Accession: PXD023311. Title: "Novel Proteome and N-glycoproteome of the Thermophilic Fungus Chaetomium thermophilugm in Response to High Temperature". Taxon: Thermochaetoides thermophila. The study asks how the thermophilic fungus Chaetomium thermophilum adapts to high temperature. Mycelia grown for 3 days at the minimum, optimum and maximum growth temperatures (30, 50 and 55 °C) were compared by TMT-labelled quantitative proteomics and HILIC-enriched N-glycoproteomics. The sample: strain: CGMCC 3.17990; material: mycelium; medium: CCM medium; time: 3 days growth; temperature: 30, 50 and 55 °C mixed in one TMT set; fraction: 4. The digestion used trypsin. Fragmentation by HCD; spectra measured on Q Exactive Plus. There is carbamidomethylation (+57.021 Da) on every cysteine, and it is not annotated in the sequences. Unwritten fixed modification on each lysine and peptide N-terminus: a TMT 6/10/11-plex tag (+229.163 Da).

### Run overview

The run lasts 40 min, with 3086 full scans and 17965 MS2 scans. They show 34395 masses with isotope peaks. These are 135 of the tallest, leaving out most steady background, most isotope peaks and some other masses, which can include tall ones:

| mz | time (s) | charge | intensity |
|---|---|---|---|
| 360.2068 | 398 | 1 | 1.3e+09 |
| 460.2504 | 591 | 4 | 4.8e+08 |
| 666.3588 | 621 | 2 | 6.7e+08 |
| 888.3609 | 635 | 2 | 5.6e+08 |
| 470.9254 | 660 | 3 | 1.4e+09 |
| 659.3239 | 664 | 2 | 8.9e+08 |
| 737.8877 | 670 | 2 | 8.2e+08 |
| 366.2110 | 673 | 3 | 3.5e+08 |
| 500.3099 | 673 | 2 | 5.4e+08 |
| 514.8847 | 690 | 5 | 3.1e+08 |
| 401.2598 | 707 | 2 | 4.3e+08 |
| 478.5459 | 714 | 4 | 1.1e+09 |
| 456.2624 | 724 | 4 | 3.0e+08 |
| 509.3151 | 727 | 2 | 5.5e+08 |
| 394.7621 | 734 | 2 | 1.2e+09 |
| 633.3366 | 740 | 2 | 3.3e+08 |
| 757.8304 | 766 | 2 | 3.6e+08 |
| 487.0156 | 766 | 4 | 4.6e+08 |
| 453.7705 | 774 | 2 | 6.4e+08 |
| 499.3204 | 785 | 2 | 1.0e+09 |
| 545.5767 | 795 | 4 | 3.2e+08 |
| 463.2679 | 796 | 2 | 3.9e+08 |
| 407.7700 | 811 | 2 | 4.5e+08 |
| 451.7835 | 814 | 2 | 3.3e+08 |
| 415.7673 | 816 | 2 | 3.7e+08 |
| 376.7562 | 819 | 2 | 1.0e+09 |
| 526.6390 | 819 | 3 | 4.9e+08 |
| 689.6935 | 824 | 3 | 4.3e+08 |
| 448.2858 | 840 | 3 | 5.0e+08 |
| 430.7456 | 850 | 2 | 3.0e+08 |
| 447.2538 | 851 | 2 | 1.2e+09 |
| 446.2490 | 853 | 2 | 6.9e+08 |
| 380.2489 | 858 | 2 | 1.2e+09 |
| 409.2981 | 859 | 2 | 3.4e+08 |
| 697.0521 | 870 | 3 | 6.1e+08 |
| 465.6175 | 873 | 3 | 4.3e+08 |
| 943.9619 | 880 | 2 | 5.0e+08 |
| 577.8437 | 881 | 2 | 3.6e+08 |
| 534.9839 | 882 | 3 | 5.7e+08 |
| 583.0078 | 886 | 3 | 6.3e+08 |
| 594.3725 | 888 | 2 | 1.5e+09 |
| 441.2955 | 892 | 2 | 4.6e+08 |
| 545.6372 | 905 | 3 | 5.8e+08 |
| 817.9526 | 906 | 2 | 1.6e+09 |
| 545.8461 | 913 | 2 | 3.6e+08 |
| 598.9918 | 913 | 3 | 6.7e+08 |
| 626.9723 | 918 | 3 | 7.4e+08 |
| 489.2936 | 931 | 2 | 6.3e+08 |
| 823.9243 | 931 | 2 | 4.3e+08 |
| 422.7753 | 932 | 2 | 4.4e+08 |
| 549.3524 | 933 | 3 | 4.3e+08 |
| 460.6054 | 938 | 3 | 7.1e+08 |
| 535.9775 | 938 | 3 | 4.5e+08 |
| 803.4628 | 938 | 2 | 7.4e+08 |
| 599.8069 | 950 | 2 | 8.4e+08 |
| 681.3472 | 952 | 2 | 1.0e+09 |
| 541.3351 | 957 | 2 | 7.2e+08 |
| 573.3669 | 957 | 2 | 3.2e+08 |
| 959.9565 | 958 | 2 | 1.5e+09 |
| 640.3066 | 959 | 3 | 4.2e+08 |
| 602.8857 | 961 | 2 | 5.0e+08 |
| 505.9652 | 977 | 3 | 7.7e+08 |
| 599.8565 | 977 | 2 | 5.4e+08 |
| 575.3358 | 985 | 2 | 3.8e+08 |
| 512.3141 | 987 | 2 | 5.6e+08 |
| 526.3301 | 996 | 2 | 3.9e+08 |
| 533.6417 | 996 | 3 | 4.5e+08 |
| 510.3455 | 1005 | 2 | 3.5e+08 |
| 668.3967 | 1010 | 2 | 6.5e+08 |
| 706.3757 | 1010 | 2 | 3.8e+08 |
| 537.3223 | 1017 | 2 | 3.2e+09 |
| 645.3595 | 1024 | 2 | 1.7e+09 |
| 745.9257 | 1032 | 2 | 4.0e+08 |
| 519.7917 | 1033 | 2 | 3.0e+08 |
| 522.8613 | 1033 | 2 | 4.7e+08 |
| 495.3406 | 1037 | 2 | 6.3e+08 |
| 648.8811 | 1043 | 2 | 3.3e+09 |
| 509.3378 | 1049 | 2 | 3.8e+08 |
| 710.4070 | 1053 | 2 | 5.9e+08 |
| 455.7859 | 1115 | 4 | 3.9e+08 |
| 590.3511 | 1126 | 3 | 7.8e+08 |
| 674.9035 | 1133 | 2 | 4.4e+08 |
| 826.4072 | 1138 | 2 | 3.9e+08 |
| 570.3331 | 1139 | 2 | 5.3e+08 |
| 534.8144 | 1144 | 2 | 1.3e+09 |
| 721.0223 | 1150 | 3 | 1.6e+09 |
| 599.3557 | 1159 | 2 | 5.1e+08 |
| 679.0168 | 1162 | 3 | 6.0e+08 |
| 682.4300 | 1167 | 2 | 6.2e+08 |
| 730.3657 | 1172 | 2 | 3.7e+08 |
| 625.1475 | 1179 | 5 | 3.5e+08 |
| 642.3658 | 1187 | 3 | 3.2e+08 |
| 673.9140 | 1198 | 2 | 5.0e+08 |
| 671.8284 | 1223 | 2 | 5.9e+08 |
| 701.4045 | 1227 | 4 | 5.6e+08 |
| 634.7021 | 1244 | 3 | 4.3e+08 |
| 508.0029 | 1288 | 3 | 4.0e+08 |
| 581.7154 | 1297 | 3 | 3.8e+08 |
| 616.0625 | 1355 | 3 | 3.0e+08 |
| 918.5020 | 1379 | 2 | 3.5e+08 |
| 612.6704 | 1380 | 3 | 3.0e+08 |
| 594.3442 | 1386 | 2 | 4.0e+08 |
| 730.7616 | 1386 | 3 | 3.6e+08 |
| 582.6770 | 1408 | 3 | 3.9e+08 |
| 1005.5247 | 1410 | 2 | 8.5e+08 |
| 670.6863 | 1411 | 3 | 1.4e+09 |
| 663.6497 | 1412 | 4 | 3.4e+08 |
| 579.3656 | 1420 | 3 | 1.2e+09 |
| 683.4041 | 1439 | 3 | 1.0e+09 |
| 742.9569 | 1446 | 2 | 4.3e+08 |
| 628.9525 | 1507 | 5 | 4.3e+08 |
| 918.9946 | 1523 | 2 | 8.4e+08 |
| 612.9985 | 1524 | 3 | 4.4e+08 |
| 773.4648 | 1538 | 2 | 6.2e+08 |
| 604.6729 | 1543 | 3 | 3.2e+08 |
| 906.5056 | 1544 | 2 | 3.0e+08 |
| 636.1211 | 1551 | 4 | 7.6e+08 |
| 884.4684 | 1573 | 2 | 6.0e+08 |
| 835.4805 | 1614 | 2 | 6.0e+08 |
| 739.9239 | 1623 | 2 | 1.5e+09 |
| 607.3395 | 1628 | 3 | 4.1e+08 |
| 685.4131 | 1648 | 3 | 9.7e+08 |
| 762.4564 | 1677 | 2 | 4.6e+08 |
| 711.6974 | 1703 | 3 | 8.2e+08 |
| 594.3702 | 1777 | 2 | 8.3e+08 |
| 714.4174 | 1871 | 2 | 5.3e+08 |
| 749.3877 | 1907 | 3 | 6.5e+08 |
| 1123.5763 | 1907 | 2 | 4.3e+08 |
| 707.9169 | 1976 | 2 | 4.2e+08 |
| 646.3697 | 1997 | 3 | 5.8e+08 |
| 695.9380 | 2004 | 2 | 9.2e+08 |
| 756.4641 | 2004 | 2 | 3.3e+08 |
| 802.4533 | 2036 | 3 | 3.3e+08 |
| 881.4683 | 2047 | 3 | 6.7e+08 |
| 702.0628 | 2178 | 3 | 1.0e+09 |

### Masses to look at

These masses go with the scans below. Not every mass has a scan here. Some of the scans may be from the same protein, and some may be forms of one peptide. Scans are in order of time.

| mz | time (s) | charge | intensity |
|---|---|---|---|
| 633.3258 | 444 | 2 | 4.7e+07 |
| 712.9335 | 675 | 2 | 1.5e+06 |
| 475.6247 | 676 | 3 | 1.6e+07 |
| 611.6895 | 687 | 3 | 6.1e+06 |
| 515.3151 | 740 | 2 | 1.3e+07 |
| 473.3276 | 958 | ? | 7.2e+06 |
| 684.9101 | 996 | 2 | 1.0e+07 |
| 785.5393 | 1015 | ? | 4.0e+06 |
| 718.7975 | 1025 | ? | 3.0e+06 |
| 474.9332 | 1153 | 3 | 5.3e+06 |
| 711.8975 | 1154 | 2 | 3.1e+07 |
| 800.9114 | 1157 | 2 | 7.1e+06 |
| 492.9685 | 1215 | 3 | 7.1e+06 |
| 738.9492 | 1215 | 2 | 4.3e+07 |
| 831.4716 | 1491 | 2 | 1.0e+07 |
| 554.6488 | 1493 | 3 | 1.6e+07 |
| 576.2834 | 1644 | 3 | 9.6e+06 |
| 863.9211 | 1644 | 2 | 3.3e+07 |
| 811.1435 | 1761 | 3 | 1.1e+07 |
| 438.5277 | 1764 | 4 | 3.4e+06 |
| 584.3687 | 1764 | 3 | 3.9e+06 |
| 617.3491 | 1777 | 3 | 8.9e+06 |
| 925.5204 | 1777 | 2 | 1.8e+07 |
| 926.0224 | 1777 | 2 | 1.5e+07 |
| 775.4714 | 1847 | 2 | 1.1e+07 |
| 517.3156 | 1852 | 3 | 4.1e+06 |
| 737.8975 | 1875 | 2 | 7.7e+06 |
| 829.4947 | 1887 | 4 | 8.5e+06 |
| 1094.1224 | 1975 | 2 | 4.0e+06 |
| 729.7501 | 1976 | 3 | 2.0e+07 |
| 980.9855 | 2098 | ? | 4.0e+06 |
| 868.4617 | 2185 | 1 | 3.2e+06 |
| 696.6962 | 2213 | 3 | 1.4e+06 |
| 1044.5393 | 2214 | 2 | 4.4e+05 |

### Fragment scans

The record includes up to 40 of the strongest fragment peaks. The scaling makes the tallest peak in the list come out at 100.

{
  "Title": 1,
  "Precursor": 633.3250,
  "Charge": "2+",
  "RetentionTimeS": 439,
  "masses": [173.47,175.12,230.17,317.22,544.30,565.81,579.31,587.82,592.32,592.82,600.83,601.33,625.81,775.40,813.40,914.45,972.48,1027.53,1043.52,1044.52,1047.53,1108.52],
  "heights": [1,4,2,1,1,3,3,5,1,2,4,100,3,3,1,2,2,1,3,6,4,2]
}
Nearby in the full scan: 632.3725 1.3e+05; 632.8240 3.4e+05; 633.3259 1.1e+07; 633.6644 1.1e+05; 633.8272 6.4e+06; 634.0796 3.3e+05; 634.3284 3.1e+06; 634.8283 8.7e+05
Sequences that fit:
#1 GGM(ox)GNTNTLR - 0.60
From: Pyruvate kinase (CTHT_0017880, G0S2N6, Chaetomium thermophilum), if the peptide is right
Peak annotations: 175.12 = y1, 230.17 = intact tag, 601.33 = parent-CH4SO 2+, 775.40 = y7, 813.40 = b7-CH4SO, 914.45 = b8-CH4SO, 1027.53 = b9-CH4SO

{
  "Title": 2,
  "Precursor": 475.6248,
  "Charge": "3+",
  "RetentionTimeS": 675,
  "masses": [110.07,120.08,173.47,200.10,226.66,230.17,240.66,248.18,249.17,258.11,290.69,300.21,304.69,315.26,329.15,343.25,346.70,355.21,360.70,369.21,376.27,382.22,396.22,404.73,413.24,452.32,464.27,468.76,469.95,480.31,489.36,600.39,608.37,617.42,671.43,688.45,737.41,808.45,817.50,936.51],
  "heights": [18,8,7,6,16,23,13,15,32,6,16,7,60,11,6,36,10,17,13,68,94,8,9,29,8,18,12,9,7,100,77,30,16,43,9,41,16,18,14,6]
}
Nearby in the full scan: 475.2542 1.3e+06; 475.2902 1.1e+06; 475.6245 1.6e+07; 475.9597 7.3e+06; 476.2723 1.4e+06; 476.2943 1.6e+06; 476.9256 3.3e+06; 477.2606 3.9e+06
Sequences that fit:
#1 LHQEAQIK - 0.99
From: Monooxygenase-like protein (CTHT_0060950, G0SF64, Chaetomium thermophilum)
Peak annotations: 110.07 = Imm-H, 200.10 = int AQ, 230.17 = intact tag, 240.66 = b2 2+, 258.11 = int QE, 304.69 = b3 2+, 315.26 = a1, 329.15 = int QEA, 343.25 = b1, 360.70 = b4-NH3 2+, 369.21 = b4 2+, 376.27 = y1, 396.22 = b5-NH3 2+, 404.73 = b5 2+, 452.32 = a2, 464.27 = y6-H2O 2+, 468.76 = b6 2+, 469.95 = parent-NH3 3+, 480.31 = b2, 489.36 = y2, 600.39 = y3-NH3, 608.37 = b3, 617.42 = y3, 671.43 = y4-NH3, 688.45 = y4, 737.41 = b4, 808.45 = b5, 817.50 = y5, 936.51 = b6

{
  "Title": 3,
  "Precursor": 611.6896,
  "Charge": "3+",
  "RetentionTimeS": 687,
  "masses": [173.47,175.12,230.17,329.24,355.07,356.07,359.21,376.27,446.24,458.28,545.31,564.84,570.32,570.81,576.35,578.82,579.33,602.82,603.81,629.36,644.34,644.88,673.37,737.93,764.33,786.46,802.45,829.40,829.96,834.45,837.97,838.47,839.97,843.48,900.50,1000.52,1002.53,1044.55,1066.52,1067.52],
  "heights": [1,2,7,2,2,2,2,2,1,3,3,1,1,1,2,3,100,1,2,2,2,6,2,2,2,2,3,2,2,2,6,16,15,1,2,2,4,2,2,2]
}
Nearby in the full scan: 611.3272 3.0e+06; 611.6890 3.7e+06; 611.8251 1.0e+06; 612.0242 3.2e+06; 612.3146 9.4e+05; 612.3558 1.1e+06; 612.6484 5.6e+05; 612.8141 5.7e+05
Sequences that fit:
#1 ESVPKEEAEK - 0.90
From: Uncharacterized protein (CTHT_0069760, G0SHE7, Chaetomium thermophilum)
Peak annotations: 230.17 = intact tag, 359.21 = b1, 376.27 = y1, 446.24 = b2, 545.31 = b3, 564.84 = b6 2+, 576.35 = y3, 629.36 = b7 2+, 644.88 = y7 2+, 737.93 = y9 2+

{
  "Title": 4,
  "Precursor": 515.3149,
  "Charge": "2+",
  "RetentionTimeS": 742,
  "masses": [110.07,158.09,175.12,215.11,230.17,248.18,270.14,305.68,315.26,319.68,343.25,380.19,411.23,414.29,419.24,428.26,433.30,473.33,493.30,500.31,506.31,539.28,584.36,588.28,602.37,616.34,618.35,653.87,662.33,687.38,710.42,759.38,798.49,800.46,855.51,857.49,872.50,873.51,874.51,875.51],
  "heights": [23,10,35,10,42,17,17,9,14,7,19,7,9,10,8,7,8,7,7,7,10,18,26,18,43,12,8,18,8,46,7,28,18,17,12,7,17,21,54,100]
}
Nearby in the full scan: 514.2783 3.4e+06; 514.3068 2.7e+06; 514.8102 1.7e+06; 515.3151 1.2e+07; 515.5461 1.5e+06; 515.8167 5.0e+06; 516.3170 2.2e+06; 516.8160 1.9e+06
Sequences that fit:
#1 IATSPVGR - 0.80
From: Uncharacterized protein (CTHT_0011320, G0S0V0, Chaetomium thermophilum), if the peptide is right
Peak annotations: 158.09 = y1-NH3, 175.12 = y1, 215.11 = y2-NH3, 230.17 = intact tag, 315.26 = a1, 343.25 = b1, 411.23 = y4-NH3, 414.29 = b2, 428.26 = y4, 506.31 = parent-H2O 2+, 584.36 = b4-H2O, 602.37 = b4, 616.34 = y6, 687.38 = y7, 798.49 = b6, 855.51 = b7

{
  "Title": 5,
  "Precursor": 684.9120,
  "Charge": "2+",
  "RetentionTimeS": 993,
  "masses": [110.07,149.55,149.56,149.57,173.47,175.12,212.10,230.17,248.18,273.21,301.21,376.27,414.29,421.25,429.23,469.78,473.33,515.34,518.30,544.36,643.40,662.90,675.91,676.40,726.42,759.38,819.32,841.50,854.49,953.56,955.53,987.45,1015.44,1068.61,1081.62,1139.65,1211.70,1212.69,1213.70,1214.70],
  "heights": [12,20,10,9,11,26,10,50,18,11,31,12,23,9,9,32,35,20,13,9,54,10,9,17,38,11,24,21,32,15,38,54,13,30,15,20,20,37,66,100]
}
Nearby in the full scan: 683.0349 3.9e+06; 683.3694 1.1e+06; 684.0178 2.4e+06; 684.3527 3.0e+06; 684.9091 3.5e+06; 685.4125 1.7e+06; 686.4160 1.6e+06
Sequences that fit:
#1 ALTQPNVQIR - 0.99
From: Monooxygenase-like protein (CTHT_0060950, G0SF64, Chaetomium thermophilum)
Peak annotations: 175.12 = y1, 230.17 = intact tag, 273.21 = a1, 301.21 = b1, 414.29 = b2, 515.34 = b3, 643.40 = b4, 675.91 = parent-H2O 2+, 676.40 = parent-NH3 2+, 726.42 = y6, 854.49 = b6, 953.56 = b7, 955.53 = y8, 1068.61 = y9, 1081.62 = b8

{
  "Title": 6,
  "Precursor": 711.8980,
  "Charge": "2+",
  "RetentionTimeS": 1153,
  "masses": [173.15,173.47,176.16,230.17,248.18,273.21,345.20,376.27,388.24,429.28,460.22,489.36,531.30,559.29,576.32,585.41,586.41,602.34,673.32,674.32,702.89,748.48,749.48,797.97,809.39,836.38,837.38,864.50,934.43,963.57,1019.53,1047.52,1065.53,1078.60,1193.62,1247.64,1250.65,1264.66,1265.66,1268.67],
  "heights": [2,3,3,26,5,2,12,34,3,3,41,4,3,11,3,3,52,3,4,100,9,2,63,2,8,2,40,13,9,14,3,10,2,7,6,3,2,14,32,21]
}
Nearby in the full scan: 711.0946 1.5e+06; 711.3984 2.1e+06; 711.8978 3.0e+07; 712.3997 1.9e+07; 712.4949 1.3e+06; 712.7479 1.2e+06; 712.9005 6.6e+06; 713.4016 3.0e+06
Sequences that fit:
#1 DDVDYPIK - 0.99
From: Pyruvate kinase (CTHT_0017880, G0S2N6, Chaetomium thermophilum)
Peak annotations: 230.17 = intact tag, 345.20 = b1, 376.27 = y1, 460.22 = b2, 489.36 = y2, 531.30 = a3, 559.29 = b3, 586.41 = y3, 674.32 = b4, 702.89 = parent-H2O 2+, 749.48 = y4, 809.39 = a5, 837.38 = b5, 864.50 = y5, 934.43 = b6, 963.57 = y6, 1019.53 = a7, 1047.52 = b7, 1078.60 = y7

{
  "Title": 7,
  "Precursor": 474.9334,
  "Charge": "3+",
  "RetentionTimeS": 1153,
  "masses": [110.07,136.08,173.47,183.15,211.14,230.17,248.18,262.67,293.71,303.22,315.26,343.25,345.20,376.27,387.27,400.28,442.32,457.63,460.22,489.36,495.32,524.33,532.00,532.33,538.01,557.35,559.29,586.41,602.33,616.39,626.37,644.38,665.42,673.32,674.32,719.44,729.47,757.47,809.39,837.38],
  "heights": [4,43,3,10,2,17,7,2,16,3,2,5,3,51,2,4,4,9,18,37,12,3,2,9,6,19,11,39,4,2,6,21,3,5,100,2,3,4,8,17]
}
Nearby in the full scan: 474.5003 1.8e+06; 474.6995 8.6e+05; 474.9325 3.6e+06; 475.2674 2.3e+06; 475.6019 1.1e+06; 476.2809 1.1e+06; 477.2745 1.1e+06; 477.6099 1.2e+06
Same neutral mass as scan 6, in a different charge state and at about the same time. Recurring here: that scan's b1, b2, b3, b4, b5, y1, y2 and y3.
Sequences that fit:
#1 DDVDYPIK - 0.99
From: Pyruvate kinase (CTHT_0017880, G0S2N6, Chaetomium thermophilum)
Peak annotations: 136.08 = Imm-Y, 183.15 = int PI-CO, 211.14 = int PI, 230.17 = intact tag, 293.71 = y3 2+, 345.20 = b1, 376.27 = y1, 460.22 = b2, 489.36 = y2, 559.29 = b3, 586.41 = y3, 674.32 = b4, 809.39 = a5, 837.38 = b5

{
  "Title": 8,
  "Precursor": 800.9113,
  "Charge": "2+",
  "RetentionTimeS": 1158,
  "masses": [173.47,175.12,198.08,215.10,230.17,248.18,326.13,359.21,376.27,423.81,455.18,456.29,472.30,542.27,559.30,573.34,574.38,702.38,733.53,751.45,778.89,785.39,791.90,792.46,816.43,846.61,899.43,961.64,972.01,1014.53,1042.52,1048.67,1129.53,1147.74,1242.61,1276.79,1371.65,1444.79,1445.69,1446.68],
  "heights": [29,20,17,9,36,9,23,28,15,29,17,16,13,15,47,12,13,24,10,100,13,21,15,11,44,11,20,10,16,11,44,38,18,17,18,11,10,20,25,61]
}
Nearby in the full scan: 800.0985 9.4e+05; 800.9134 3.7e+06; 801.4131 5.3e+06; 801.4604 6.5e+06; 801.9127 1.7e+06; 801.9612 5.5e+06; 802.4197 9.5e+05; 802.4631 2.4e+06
Sequences that fit:
#1 ELTENPEPTWR - 0.99
From: NADP-dependent oxidoreductase domain-containing protein (CTHT_0031880, G0S4W2, Chaetomium thermophilum)
Peak annotations: 175.12 = y1, 230.17 = intact tag, 359.21 = b1, 472.30 = b2, 542.27 = y4-NH3, 559.30 = y4, 573.34 = b3, 702.38 = b4, 785.39 = y6, 791.90 = parent-H2O 2+, 816.43 = b5, 899.43 = y7, 1014.53 = a7, 1042.52 = b7, 1129.53 = y9, 1242.61 = y10

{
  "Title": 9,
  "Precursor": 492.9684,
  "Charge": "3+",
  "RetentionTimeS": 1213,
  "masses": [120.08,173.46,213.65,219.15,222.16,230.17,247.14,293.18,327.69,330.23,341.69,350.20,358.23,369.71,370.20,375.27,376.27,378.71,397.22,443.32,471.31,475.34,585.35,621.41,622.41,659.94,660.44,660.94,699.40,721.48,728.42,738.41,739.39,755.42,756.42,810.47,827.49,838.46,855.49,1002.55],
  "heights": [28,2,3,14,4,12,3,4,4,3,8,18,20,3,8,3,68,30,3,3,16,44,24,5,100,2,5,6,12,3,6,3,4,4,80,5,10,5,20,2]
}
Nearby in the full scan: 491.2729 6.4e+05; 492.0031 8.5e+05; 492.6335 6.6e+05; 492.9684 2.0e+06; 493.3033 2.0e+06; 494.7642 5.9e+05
Sequences that fit:
#1 QINNGVFVK - 0.99
From: 60S ribosomal protein l7-like protein (CTHT_0071220, G0SFL0, Chaetomium thermophilum)
Peak annotations: 120.08 = Imm-F, 219.15 = int VF-CO, 230.17 = intact tag, 247.14 = int VF, 330.23 = a1, 358.23 = b1, 376.27 = y1, 443.32 = a2, 471.31 = b2, 475.34 = y2, 585.35 = b3, 622.41 = y3, 699.40 = b4, 721.48 = y4, 728.42 = a5, 738.41 = b5-H2O, 739.39 = b5-NH3, 756.42 = b5, 827.49 = a6, 838.46 = b6-NH3, 855.49 = b6, 1002.55 = b7

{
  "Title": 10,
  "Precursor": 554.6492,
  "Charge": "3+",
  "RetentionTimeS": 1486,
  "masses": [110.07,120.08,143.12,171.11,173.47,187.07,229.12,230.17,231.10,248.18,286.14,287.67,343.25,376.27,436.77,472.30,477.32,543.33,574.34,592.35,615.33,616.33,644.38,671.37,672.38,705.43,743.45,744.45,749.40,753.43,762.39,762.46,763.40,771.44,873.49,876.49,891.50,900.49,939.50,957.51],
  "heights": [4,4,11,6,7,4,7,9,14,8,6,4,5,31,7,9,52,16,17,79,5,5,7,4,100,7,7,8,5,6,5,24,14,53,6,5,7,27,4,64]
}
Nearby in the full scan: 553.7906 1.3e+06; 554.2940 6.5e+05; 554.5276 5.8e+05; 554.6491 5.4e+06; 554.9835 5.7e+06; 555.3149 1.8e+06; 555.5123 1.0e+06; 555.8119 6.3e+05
Sequences that fit:
#1 LEAEVEGLDTK - 0.99
From: Putative 2 iron, 2 sulfur cluster binding protein (CTHT_0047550, G0S9X8, Chaetomium thermophilum)
Peak annotations: 143.12 = int GL-CO, 171.11 = int GL, 187.07 = int EG, 229.12 = int EV, 230.17 = intact tag, 286.14 = int VEG, 287.67 = y3-H2O 2+, 343.25 = b1, 376.27 = y1, 472.30 = b2, 477.32 = y2, 543.33 = b3, 574.34 = y3-H2O, 592.35 = y3, 644.38 = a4, 672.38 = b4, 705.43 = y4, 743.45 = a5, 744.45 = y5-H2O, 753.43 = b5-H2O, 762.46 = y5, 771.44 = b5, 873.49 = y6-H2O, 891.50 = y6, 900.49 = b6, 939.50 = b7-H2O, 957.51 = b7

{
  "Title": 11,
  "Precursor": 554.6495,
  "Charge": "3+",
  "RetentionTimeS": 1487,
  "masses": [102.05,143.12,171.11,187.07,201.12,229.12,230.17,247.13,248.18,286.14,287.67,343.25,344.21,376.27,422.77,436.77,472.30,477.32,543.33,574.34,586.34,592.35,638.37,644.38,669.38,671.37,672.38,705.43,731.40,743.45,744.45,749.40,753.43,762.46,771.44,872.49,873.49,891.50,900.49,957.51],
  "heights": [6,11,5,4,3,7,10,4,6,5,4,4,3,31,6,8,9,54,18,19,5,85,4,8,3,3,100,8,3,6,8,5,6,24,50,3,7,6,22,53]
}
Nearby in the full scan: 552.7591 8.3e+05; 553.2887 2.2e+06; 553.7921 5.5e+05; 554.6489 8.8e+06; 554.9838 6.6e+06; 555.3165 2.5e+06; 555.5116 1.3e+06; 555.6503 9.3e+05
The same precursor as scan 10 and at about the same time. Recurring here: scan 10's b6, b7, y1, y2, y3, y4, y5 and y6.
Sequences that fit:
#1 LEAEVEGLDTK - 0.99
From: Putative 2 iron, 2 sulfur cluster binding protein (CTHT_0047550, G0S9X8, Chaetomium thermophilum)
Peak annotations: 102.05 = Imm-E, 143.12 = int GL-CO, 171.11 = int GL, 187.07 = int EG, 201.12 = int EV-CO, 229.12 = int EV, 230.17 = intact tag, 286.14 = int VEG, 287.67 = y3-H2O 2+, 343.25 = b1, 344.21 = y4-H2O 2+, 376.27 = y1, 472.30 = b2, 477.32 = y2, 543.33 = b3, 574.34 = y3-H2O, 592.35 = y3, 644.38 = a4, 672.38 = b4, 705.43 = y4, 743.45 = a5, 744.45 = y5-H2O, 753.43 = b5-H2O, 762.46 = y5, 771.44 = b5, 872.49 = a6, 873.49 = y6-H2O, 891.50 = y6, 900.49 = b6, 957.51 = b7

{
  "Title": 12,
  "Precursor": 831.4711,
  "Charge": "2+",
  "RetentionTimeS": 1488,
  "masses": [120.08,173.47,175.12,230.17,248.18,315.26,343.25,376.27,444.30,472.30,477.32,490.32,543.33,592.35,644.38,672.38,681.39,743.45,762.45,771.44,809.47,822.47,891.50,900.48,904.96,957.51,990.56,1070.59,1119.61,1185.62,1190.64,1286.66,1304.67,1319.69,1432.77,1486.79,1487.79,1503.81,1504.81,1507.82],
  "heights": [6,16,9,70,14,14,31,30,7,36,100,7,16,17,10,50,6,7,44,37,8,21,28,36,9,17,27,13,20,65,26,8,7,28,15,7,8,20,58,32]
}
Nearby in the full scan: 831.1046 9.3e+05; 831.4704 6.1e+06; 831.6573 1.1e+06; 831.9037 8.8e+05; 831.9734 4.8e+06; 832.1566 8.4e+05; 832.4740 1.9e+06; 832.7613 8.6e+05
Same neutral mass as scan 11, at another charge and at about the same time. The peaks in common include that scan's b5, b6, b7, y1, y2, y3, y5 and y6.
Sequences that fit:
#1 LEAEVEGLDTK - 0.99
From: Putative 2 iron, 2 sulfur cluster binding protein (CTHT_0047550, G0S9X8, Chaetomium thermophilum)
Peak annotations: 230.17 = intact tag, 315.26 = a1, 343.25 = b1, 376.27 = y1, 444.30 = a2, 472.30 = b2, 477.32 = y2, 543.33 = b3, 592.35 = y3, 644.38 = a4, 672.38 = b4, 743.45 = a5, 762.45 = y5, 771.44 = b5, 822.47 = parent-H2O 2+, 891.50 = y6, 900.48 = b6, 957.51 = b7, 990.56 = y7, 1070.59 = b8, 1119.61 = y8, 1185.62 = b9, 1190.64 = y9, 1286.66 = b10, 1319.69 = y10

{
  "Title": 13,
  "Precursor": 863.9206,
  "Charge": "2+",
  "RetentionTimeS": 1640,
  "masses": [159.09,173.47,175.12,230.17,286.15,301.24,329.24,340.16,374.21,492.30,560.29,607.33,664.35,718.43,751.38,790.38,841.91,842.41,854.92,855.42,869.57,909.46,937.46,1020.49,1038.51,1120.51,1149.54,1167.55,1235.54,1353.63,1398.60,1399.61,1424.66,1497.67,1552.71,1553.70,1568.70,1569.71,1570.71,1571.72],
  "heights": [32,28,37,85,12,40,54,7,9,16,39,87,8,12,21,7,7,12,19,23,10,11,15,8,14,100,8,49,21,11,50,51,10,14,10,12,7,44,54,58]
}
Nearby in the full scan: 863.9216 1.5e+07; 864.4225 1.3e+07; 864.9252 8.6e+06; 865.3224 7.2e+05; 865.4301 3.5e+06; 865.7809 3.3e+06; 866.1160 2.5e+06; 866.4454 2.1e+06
Sequences that fit:
#1 VYDGSWTEWAQR - 0.99
From: Thiosulfate sulfurtransferase-like protein (CTHT_0048050, G0SAW7, Chaetomium thermophilum)
Peak annotations: 159.09 = Imm-W, 175.12 = y1, 230.17 = intact tag, 286.15 = y2-NH3, 301.24 = a1, 329.24 = b1, 374.21 = y3, 492.30 = b2, 560.29 = y4, 607.33 = b3, 664.35 = b4, 751.38 = b5, 790.38 = y6, 854.92 = parent-H2O 2+, 855.42 = parent-H2O 2+ M+1, 909.46 = a6, 937.46 = b6, 1020.49 = b7-H2O, 1038.51 = b7, 1120.51 = y9, 1149.54 = b8-H2O, 1167.55 = b8, 1235.54 = y10, 1353.63 = b9, 1398.60 = y11, 1399.61 = y11 M+1, 1424.66 = b10

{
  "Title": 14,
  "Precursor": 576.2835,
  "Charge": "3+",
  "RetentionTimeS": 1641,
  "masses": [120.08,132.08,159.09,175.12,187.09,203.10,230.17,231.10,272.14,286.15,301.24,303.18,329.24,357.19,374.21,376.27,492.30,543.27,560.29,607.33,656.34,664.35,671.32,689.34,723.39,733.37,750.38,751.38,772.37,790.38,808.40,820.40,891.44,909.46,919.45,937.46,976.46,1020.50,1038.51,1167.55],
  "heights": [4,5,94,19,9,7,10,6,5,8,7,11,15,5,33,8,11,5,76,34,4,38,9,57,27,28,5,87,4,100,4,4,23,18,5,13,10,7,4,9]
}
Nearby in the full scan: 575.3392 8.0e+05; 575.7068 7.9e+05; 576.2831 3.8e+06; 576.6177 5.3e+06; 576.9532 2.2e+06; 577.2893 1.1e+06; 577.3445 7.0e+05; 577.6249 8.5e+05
The same neutral mass as scan 13, at another charge and at about the same time. Recurring here: that scan's b5, b6, b7, b8, y1, y3, y4 and y6.
Sequences that fit:
#1 VYDGSWTEWAQR - 0.99
From: Thiosulfate sulfurtransferase-like protein (CTHT_0048050, G0SAW7, Chaetomium thermophilum)
Peak annotations: 159.09 = Imm-W, 175.12 = y1, 203.10 = int TE-CO, 230.17 = intact tag, 231.10 = int TE, 272.14 = y4-NH3 2+, 286.15 = y2-NH3, 301.24 = a1, 303.18 = y2, 329.24 = b1, 357.19 = y3-NH3, 374.21 = y3, 492.30 = b2, 543.27 = y4-NH3, 560.29 = y4, 607.33 = b3, 664.35 = b4, 671.32 = y5-H2O, 689.34 = y5, 723.39 = a5, 733.37 = b5-H2O, 751.38 = b5, 772.37 = y6-H2O, 790.38 = y6, 909.46 = a6, 919.45 = b6-H2O, 937.46 = b6, 976.46 = y7, 1020.50 = b7-H2O, 1038.51 = b7, 1167.55 = b8

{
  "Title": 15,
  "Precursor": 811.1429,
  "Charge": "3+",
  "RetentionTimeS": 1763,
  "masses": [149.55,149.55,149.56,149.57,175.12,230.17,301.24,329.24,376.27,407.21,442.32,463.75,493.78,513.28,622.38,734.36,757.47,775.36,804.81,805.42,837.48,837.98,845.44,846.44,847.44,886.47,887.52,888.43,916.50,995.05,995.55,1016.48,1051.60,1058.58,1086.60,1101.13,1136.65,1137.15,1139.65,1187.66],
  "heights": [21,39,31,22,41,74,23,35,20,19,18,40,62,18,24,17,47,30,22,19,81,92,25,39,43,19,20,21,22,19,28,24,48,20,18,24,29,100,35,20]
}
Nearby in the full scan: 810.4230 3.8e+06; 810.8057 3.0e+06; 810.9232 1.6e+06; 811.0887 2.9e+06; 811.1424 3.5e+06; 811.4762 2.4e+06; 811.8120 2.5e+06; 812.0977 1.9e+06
Sequences that fit:
#1 VLSIDKETGICVLQAGIR as its M+1 isotope - 0.99
From: D-arabinono-1,4-lactone oxidase (CTHT_0014270, G0S1N8, Chaetomium thermophilum)
Peak annotations: 175.12 = y1, 230.17 = intact tag, 301.24 = a1, 329.24 = b1, 442.32 = b2, 622.38 = b7 2+, 757.47 = b5, 804.81 = parent-H2O 3+, 837.48 = y13 2+, 837.98 = b11 2+, 886.47 = y14-NH3 2+, 887.52 = b12 2+, 916.50 = y8, 995.05 = y16 2+, 995.55 = y16 2+ M+1, 1051.60 = y17 2+, 1086.60 = y10, 1187.66 = y11

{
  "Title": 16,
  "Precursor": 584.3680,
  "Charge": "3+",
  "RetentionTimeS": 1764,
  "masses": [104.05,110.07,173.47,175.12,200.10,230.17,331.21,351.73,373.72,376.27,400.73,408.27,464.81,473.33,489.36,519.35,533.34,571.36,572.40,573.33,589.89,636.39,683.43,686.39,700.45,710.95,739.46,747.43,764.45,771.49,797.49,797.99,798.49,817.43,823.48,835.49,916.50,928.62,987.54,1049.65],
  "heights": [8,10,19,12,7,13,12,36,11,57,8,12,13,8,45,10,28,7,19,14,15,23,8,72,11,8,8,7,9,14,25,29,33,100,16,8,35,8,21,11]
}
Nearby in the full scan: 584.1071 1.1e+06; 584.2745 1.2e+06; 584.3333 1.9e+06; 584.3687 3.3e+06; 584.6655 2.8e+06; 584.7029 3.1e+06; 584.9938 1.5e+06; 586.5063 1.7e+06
Sequences that fit:
#1 KDLLHLLEGVR - 0.99
From: Small conjugating protein ligase-like protein (CTHT_0057760, G0SCM5, Chaetomium thermophilum)
Peak annotations: 110.07 = Imm-H, 175.12 = y1, 230.17 = intact tag, 331.21 = y3, 351.73 = b2 2+, 408.27 = b3 2+, 464.81 = b4 2+, 533.34 = b5 2+, 573.33 = y5, 589.89 = b6 2+, 710.95 = b8 2+, 739.46 = b9 2+, 823.48 = y7, 928.62 = b4, 1049.65 = y9

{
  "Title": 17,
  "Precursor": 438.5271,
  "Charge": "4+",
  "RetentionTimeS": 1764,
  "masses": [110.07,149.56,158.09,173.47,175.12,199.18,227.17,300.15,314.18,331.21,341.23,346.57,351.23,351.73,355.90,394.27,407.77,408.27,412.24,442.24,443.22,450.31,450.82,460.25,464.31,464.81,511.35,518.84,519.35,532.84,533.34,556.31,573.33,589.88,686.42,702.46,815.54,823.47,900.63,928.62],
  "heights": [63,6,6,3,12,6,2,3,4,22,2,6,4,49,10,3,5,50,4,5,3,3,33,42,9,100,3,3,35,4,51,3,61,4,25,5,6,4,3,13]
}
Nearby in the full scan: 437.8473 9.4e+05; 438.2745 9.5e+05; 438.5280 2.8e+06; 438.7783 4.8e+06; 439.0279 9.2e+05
Same neutral mass as scan 16, in a different charge state and at about the same time. The peaks in common include scan 16's b4, b4 2+, b5 2+, b6 2+, y1, y3, y5 and y7.
Sequences that fit:
#1 KDLLHLLEGVR - 0.99
From: Small conjugating protein ligase-like protein (CTHT_0057760, G0SCM5, Chaetomium thermophilum)
Peak annotations: 110.07 = Imm-H, 158.09 = y1-NH3, 175.12 = y1, 199.18 = int LL-CO, 227.17 = int LL, 300.15 = int LEG, 314.18 = y3-NH3, 331.21 = y3, 351.73 = b2 2+, 355.90 = b5 3+, 408.27 = b3 2+, 412.24 = y7 2+, 442.24 = y4-H2O, 443.22 = y4-NH3, 460.25 = y4, 464.81 = b4 2+, 533.34 = b5 2+, 556.31 = y5-NH3, 573.33 = y5, 589.88 = b6 2+, 686.42 = y6, 702.46 = b2, 815.54 = b3, 823.47 = y7, 900.63 = a4, 928.62 = b4

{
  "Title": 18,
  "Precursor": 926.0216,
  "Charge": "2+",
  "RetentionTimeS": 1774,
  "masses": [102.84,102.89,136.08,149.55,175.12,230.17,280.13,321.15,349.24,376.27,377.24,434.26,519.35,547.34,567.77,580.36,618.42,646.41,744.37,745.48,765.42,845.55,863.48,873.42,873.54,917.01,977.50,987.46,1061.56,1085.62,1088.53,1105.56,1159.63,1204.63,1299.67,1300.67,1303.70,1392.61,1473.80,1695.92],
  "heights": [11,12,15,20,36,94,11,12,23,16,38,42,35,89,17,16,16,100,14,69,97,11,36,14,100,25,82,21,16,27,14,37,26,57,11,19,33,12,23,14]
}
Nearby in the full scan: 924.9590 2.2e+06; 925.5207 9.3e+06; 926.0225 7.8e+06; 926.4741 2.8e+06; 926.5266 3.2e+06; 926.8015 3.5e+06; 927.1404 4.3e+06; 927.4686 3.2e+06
Sequences that fit:
#1 FGLVVQPDNSIIYR as its M+1 isotope - 0.99
From: 1,4-alpha-glucan-branching enzyme (CTHT_0006230, G0RYC8, Chaetomium thermophilum)
Peak annotations: 136.08 = Imm-Y, 175.12 = y1, 230.17 = intact tag, 321.15 = y2-NH3, 349.24 = a1, 377.24 = b1, 434.26 = b2, 519.35 = a3, 547.34 = b3, 618.42 = a4, 646.41 = b4, 745.48 = b5, 765.42 = y6, 845.55 = a6, 873.54 = b6, 917.01 = parent-NH3 2+, 977.50 = y8, 1085.62 = b8, 1088.53 = y9-NH3, 1105.56 = y9, 1204.63 = y10, 1303.70 = y11, 1473.80 = y13

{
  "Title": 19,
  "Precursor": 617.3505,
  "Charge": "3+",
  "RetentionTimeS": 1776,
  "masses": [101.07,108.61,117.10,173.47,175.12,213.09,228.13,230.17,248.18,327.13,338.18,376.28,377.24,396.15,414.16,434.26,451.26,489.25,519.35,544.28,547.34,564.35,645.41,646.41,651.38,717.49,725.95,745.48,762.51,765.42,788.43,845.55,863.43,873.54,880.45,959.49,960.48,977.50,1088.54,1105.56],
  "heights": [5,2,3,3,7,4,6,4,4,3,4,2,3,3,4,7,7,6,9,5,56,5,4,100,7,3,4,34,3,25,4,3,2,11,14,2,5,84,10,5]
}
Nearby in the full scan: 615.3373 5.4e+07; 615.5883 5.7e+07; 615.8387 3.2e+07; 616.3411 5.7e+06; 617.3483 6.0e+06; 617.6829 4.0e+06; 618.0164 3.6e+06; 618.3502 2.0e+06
Sequences that fit:
#1 FGLVVQPDNSIIYR - 0.99
From: 1,4-alpha-glucan-branching enzyme (CTHT_0006230, G0RYC8, Chaetomium thermophilum)
Peak annotations: 101.07 = Imm-Q, 175.12 = y1, 213.09 = int PD, 228.13 = int VQ, 230.17 = intact tag, 327.13 = int PDN, 338.18 = y2, 377.24 = b1, 414.16 = int PDNS, 434.26 = b2, 451.26 = y3, 489.25 = y8 2+, 519.35 = a3, 544.28 = y9-H2O 2+, 547.34 = b3, 564.35 = y4, 646.41 = b4, 651.38 = y5, 717.49 = a5, 745.48 = b5, 765.42 = y6, 845.55 = a6, 863.43 = y7-NH3, 873.54 = b6, 880.45 = y7, 959.49 = y8-H2O, 960.48 = y8-NH3, 977.50 = y8, 1088.54 = y9-NH3, 1105.56 = y9

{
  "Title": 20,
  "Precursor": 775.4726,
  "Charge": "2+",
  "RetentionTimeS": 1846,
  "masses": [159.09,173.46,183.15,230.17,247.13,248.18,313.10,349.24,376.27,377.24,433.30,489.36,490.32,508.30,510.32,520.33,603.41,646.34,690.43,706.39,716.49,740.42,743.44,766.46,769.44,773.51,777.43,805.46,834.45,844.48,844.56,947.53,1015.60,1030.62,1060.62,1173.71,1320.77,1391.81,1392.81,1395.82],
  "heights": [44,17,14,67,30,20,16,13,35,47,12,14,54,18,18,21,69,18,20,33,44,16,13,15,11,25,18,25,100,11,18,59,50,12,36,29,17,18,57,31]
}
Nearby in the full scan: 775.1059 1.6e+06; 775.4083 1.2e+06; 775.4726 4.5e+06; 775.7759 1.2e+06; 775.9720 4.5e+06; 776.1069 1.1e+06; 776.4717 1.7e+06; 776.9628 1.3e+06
Sequences that fit:
#1 FLLLGAGESGK - 0.99
From: Guanine nucleotide-binding protein alpha-like protein (CTHT_0062580, G0SE63, Chaetomium thermophilum)
Peak annotations: 230.17 = intact tag, 349.24 = a1, 376.27 = y1, 377.24 = b1, 433.30 = y2, 490.32 = b2, 520.33 = y3, 603.41 = b3, 706.39 = y5, 716.49 = b4, 766.46 = parent-H2O 2+, 773.51 = b5, 777.43 = y6, 834.45 = y7, 947.53 = y8, 1030.62 = b8, 1060.62 = y9, 1173.71 = y10

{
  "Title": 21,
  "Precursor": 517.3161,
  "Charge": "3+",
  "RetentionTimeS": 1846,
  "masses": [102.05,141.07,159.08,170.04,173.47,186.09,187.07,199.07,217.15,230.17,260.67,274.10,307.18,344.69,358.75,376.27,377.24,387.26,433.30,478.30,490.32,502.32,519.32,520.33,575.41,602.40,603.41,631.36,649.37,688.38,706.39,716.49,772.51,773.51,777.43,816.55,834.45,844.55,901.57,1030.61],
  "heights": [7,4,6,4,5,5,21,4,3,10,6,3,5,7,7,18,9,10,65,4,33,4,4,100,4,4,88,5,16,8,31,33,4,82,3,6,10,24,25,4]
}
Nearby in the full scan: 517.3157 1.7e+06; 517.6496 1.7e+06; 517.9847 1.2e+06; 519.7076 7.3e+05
The same neutral mass as scan 20, at another charge and at about the same time. Recurring here: scan 20's b5, b8, y1, y2, y3, y5, y6 and y7.
Sequences that fit:
#1 FLLLGAGESGK - 0.99
From: Guanine nucleotide-binding protein alpha-like protein (CTHT_0062580, G0SE63, Chaetomium thermophilum)
Peak annotations: 102.05 = Imm-E, 159.08 = int GE-CO, 186.09 = int GAG, 187.07 = int GE, 217.15 = y2 2+, 230.17 = intact tag, 260.67 = y3 2+, 274.10 = int GES, 344.69 = y5-H2O 2+, 376.27 = y1, 377.24 = b1, 433.30 = y2, 490.32 = b2, 502.32 = y3-H2O, 520.33 = y3, 575.41 = a3, 603.41 = b3, 631.36 = y4-H2O, 649.37 = y4, 688.38 = y5-H2O, 706.39 = y5, 716.49 = b4, 773.51 = b5, 777.43 = y6, 816.55 = a6, 834.45 = y7, 844.55 = b6, 901.57 = b7, 1030.61 = b8

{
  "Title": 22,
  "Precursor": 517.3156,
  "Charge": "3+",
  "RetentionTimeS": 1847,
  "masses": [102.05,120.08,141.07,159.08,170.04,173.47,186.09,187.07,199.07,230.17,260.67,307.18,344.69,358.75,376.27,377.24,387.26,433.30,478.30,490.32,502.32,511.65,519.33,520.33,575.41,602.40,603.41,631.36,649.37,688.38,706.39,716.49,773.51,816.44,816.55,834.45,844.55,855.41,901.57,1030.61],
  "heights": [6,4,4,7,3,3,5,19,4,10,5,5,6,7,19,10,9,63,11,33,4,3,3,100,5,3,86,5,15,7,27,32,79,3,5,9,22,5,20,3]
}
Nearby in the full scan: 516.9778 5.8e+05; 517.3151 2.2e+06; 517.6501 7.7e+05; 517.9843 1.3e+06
Same precursor as scan 21 and at about the same time. Shared peaks include scan 21's b8, y1, y2, y3, y3 2+, y4, y5 and y7.
Sequences that fit:
#1 FLLLGAGESGK - 0.99
From: Guanine nucleotide-binding protein alpha-like protein (CTHT_0062580, G0SE63, Chaetomium thermophilum)
Peak annotations: 102.05 = Imm-E, 120.08 = Imm-F, 159.08 = int GE-CO, 186.09 = int GAG, 187.07 = int GE, 230.17 = intact tag, 260.67 = y3 2+, 344.69 = y5-H2O 2+, 376.27 = y1, 377.24 = b1, 433.30 = y2, 490.32 = b2, 502.32 = y3-H2O, 520.33 = y3, 575.41 = a3, 603.41 = b3, 631.36 = y4-H2O, 649.37 = y4, 688.38 = y5-H2O, 706.39 = y5, 716.49 = b4, 773.51 = b5, 816.44 = y7-H2O, 816.55 = a6, 834.45 = y7, 844.55 = b6, 901.57 = b7, 1030.61 = b8

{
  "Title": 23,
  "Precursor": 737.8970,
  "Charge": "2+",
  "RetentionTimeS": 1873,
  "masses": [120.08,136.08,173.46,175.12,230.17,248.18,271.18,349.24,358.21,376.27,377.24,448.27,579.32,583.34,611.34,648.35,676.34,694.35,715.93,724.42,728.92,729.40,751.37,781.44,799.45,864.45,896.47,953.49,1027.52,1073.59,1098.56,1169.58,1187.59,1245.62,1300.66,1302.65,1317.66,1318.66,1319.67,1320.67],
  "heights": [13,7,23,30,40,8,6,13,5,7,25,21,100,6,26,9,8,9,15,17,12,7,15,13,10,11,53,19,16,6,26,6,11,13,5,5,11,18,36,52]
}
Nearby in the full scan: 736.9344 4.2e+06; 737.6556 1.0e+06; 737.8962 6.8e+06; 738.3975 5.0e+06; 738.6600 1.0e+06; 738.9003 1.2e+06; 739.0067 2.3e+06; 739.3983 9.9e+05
Sequences that fit:
#1 FAYLGN(deam)GFSIR - 0.99
From: Monooxygenase-like protein (CTHT_0060950, G0SF64, Chaetomium thermophilum)
Peak annotations: 120.08 = Imm-F, 136.08 = Imm-Y, 175.12 = y1, 230.17 = intact tag, 271.18 = y2-NH3, 349.24 = a1, 358.21 = y3-NH3, 377.24 = b1, 448.27 = b2, 579.32 = y5, 583.34 = a3, 611.34 = b3, 676.34 = y6-H2O, 694.35 = y6, 724.42 = b4, 751.37 = y7, 781.44 = b5, 864.45 = y8, 896.47 = b6, 953.49 = b7, 1027.52 = y9, 1098.56 = y10, 1169.58 = b9-H2O, 1187.59 = b9

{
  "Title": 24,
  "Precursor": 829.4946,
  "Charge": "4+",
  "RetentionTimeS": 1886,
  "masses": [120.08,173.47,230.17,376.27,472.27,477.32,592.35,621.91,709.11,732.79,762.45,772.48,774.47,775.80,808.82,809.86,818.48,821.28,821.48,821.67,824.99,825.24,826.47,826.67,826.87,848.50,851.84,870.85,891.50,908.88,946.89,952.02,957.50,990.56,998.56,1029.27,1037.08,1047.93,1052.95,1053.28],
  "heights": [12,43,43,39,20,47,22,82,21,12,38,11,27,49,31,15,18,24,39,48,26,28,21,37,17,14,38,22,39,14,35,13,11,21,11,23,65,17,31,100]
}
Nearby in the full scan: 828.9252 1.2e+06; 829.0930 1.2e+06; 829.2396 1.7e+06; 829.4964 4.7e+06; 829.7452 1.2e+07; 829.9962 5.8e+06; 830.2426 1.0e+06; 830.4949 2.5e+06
Compared with scan 12, the neutral mass is about 1653.02 Da heavier. Shared peaks include scan 12's y1, y2, y3, y5, y6 and y7.
Sequences that fit:
#1 GITSLALKPGEKLEAEVEGLDTK - 0.99
From: Putative 2 iron, 2 sulfur cluster binding protein (CTHT_0047550, G0S9X8, Chaetomium thermophilum)
Peak annotations: 230.17 = intact tag, 376.27 = y1, 477.32 = y2, 592.35 = y3, 621.91 = b8 2+, 709.11 = b14 3+, 732.79 = b15 3+, 762.45 = y5, 772.48 = b6, 775.80 = b16 3+, 808.82 = b17 3+, 824.99 = parent-H2O 4+, 825.24 = parent-NH3 4+, 848.50 = y17 3+, 851.84 = b18 3+, 870.85 = b19 3+, 891.50 = y6, 946.89 = b21 3+, 990.56 = y7, 1037.08 = y15 2+

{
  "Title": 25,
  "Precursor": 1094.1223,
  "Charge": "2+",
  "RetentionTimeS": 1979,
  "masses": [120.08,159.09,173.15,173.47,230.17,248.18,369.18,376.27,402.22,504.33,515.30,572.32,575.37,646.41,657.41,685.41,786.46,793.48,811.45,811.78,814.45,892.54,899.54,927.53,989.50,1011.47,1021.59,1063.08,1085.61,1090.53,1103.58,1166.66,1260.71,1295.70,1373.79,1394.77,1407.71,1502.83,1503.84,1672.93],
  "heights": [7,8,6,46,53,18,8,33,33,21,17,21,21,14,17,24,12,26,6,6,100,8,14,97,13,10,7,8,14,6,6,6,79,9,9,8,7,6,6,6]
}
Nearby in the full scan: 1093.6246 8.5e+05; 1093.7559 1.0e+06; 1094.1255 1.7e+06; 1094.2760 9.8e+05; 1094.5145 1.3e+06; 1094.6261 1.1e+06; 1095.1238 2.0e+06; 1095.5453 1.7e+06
Sequences that fit:
#1 GDLGIEIPAAEVFAAQK - 0.99
From: Pyruvate kinase (CTHT_0017880, G0S2N6, Chaetomium thermophilum)
Peak annotations: 120.08 = Imm-F, 230.17 = intact tag, 369.18 = int PAAE, 376.27 = y1, 402.22 = b2, 504.33 = y2, 515.30 = b3, 572.32 = b4, 575.37 = y3, 646.41 = y4, 657.41 = a5, 685.41 = b5, 786.46 = a6, 793.48 = y5, 814.45 = b6, 892.54 = y6, 899.54 = a7, 927.53 = b7, 1021.59 = y7, 1085.61 = parent-NH3 2+, 1166.66 = b10, 1260.71 = y10, 1295.70 = b11, 1373.79 = y11, 1394.77 = b12, 1502.83 = y12, 1503.84 = y12 M+1, 1672.93 = y14

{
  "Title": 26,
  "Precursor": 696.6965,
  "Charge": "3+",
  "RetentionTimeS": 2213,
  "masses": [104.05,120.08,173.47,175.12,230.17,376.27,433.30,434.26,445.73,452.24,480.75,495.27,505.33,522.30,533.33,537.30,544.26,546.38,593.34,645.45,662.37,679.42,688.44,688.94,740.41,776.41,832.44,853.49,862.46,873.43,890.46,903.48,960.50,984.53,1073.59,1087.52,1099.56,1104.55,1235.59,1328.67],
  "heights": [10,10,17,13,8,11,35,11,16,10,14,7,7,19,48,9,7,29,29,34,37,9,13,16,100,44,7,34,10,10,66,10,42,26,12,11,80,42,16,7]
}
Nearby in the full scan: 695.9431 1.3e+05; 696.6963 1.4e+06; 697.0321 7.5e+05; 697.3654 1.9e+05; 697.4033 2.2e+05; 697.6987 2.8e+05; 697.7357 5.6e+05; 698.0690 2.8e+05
Sequences that fit:
#1 FGVENNVDMIFASFIR - 0.99
From: Pyruvate kinase (CTHT_0017880, G0S2N6, Chaetomium thermophilum)
Peak annotations: 104.05 = Imm-M, 120.08 = Imm-F, 175.12 = y1, 230.17 = intact tag, 434.26 = b2, 505.33 = a3, 522.30 = y4, 533.33 = b3, 593.34 = y5, 662.37 = b4, 740.41 = y6, 776.41 = b5, 853.49 = y7, 862.46 = a6, 873.43 = b6-NH3, 890.46 = b6, 984.53 = y8, 1087.52 = b8-NH3, 1099.56 = y9, 1104.55 = b8, 1235.59 = b9
Probable second peptide in the scan: M(ox)IVENAGLEGSVVIGK (3+), giving 376.27 = y1, 433.30 = y2, 546.38 = y3, 645.45 = y4, 832.44 = b5, 903.48 = b6, 960.50 = b7, 1073.59 = b8

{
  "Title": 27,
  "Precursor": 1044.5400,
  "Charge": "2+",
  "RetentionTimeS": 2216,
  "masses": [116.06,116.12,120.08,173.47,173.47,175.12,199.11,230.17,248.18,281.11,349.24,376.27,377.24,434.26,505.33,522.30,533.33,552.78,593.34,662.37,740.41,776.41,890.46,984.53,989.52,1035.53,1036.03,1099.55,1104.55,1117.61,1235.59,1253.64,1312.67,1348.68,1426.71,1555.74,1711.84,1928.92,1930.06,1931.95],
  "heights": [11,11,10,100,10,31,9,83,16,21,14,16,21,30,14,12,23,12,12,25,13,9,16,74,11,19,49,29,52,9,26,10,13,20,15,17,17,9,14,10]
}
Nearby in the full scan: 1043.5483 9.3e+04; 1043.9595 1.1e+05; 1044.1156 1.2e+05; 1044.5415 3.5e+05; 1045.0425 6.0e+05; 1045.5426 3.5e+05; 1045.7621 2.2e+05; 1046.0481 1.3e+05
Same neutral mass as scan 26, in a different charge state and at about the same time. Recurring here: that scan's b8, b9, y1, y4, y5, y6, y8 and y9.
Sequences that fit:
#1 FGVENNVDMIFASFIR - 0.99
From: Pyruvate kinase (CTHT_0017880, G0S2N6, Chaetomium thermophilum)
Peak annotations: 120.08 = Imm-F, 175.12 = y1, 230.17 = intact tag, 349.24 = a1, 377.24 = b1, 434.26 = b2, 505.33 = a3, 522.30 = y4, 533.33 = b3, 593.34 = y5, 662.37 = b4, 740.41 = y6, 776.41 = b5, 890.46 = b6, 984.53 = y8, 989.52 = b7, 1035.53 = parent-H2O 2+, 1036.03 = parent-NH3 2+, 1099.55 = y9, 1104.55 = b8, 1235.59 = b9, 1312.67 = y11, 1348.68 = b10, 1426.71 = y12, 1555.74 = y13, 1711.84 = y15

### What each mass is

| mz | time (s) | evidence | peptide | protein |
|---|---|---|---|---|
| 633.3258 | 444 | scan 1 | GGM(ox)GNTNTLR (uncertain) | Pyruvate kinase (G0S2N6), if the peptide is right |
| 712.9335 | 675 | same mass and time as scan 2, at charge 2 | LHQEAQIK | Monooxygenase-like protein (G0SF64) |
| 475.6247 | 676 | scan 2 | LHQEAQIK | Monooxygenase-like protein (G0SF64) |
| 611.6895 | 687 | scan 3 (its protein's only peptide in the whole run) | ESVPKEEAEK | Uncharacterized protein (G0SHE7) (rests on one peptide) |
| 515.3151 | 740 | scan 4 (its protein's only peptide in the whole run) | IATSPVGR (uncertain) | Uncharacterized protein (G0S0V0), if the peptide is right (rests on one peptide) |
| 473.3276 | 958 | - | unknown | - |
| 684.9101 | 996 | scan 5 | ALTQPNVQIR | Monooxygenase-like protein (G0SF64) |
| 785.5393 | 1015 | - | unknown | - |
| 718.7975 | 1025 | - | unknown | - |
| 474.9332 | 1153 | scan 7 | DDVDYPIK | Pyruvate kinase (G0S2N6) |
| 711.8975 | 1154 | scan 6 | DDVDYPIK | Pyruvate kinase (G0S2N6) |
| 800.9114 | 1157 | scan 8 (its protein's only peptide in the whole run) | ELTENPEPTWR | NADP-dependent oxidoreductase domain-containing protein (G0S4W2) (rests on one peptide) |
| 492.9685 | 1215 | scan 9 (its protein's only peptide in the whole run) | QINNGVFVK | 60S ribosomal protein l7-like protein (G0SFL0) (rests on one peptide) |
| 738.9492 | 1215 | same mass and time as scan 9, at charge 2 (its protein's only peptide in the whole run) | QINNGVFVK | 60S ribosomal protein l7-like protein (G0SFL0) (rests on one peptide) |
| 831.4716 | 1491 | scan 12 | LEAEVEGLDTK | Putative 2 iron, 2 sulfur cluster binding protein (G0S9X8) |
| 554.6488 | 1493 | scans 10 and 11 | LEAEVEGLDTK | Putative 2 iron, 2 sulfur cluster binding protein (G0S9X8) |
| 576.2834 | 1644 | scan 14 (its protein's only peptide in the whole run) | VYDGSWTEWAQR | Thiosulfate sulfurtransferase-like protein (G0SAW7) (rests on one peptide) |
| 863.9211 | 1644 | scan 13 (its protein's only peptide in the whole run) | VYDGSWTEWAQR | Thiosulfate sulfurtransferase-like protein (G0SAW7) (rests on one peptide) |
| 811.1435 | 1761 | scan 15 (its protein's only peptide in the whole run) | VLSIDKETGICVLQAGIR as its M+1 isotope | D-arabinono-1,4-lactone oxidase (G0S1N8) (rests on one peptide) |
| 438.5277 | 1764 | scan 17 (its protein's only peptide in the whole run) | KDLLHLLEGVR | Small conjugating protein ligase-like protein (G0SCM5) (rests on one peptide) |
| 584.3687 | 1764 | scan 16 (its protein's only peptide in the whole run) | KDLLHLLEGVR | Small conjugating protein ligase-like protein (G0SCM5) (rests on one peptide) |
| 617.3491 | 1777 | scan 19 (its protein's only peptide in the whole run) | FGLVVQPDNSIIYR | 1,4-alpha-glucan-branching enzyme (G0RYC8) (rests on one peptide) |
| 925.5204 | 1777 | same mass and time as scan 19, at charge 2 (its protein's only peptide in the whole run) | FGLVVQPDNSIIYR | 1,4-alpha-glucan-branching enzyme (G0RYC8) (rests on one peptide) |
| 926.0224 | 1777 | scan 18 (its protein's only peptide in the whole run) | FGLVVQPDNSIIYR as its M+1 isotope | 1,4-alpha-glucan-branching enzyme (G0RYC8) (rests on one peptide) |
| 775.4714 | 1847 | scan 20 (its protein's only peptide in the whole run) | FLLLGAGESGK | Guanine nucleotide-binding protein alpha-like protein (G0SE63) (rests on one peptide) |
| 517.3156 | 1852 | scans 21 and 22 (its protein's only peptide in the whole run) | FLLLGAGESGK | Guanine nucleotide-binding protein alpha-like protein (G0SE63) (rests on one peptide) |
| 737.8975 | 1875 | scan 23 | FAYLGN(deam)GFSIR | Monooxygenase-like protein (G0SF64) |
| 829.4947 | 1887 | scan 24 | GITSLALKPGEKLEAEVEGLDTK | Putative 2 iron, 2 sulfur cluster binding protein (G0S9X8) |
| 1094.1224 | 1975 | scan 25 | GDLGIEIPAAEVFAAQK | Pyruvate kinase (G0S2N6) |
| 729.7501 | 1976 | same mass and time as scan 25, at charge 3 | GDLGIEIPAAEVFAAQK | Pyruvate kinase (G0S2N6) |
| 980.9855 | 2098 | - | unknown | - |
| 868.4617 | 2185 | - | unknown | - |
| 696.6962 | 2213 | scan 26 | FGVENNVDMIFASFIR | Pyruvate kinase (G0S2N6) |
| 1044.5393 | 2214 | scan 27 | FGVENNVDMIFASFIR | Pyruvate kinase (G0S2N6) |

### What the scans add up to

- Scans 2, 5 and 23: 3 peptides of Monooxygenase-like protein (CTHT_0060950, G0SF64, Chaetomium thermophilum). These scans cover residues 283-290, 329-338 and 530-540 of its 558 residues.
- Scans 6, 7, 25, 26 and 27: 3 peptides of Pyruvate kinase (CTHT_0017880, G0S2N6, Chaetomium thermophilum). These scans cover residues 110-117, 214-229 and 278-294 of its 528 residues. Scan 1 may belong here too.
- Scans 10, 11, 12 and 24: 2 peptides of Putative 2 iron, 2 sulfur cluster binding protein (CTHT_0047550, G0S9X8, Chaetomium thermophilum). These scans cover residues 9-31 of its 542 residues.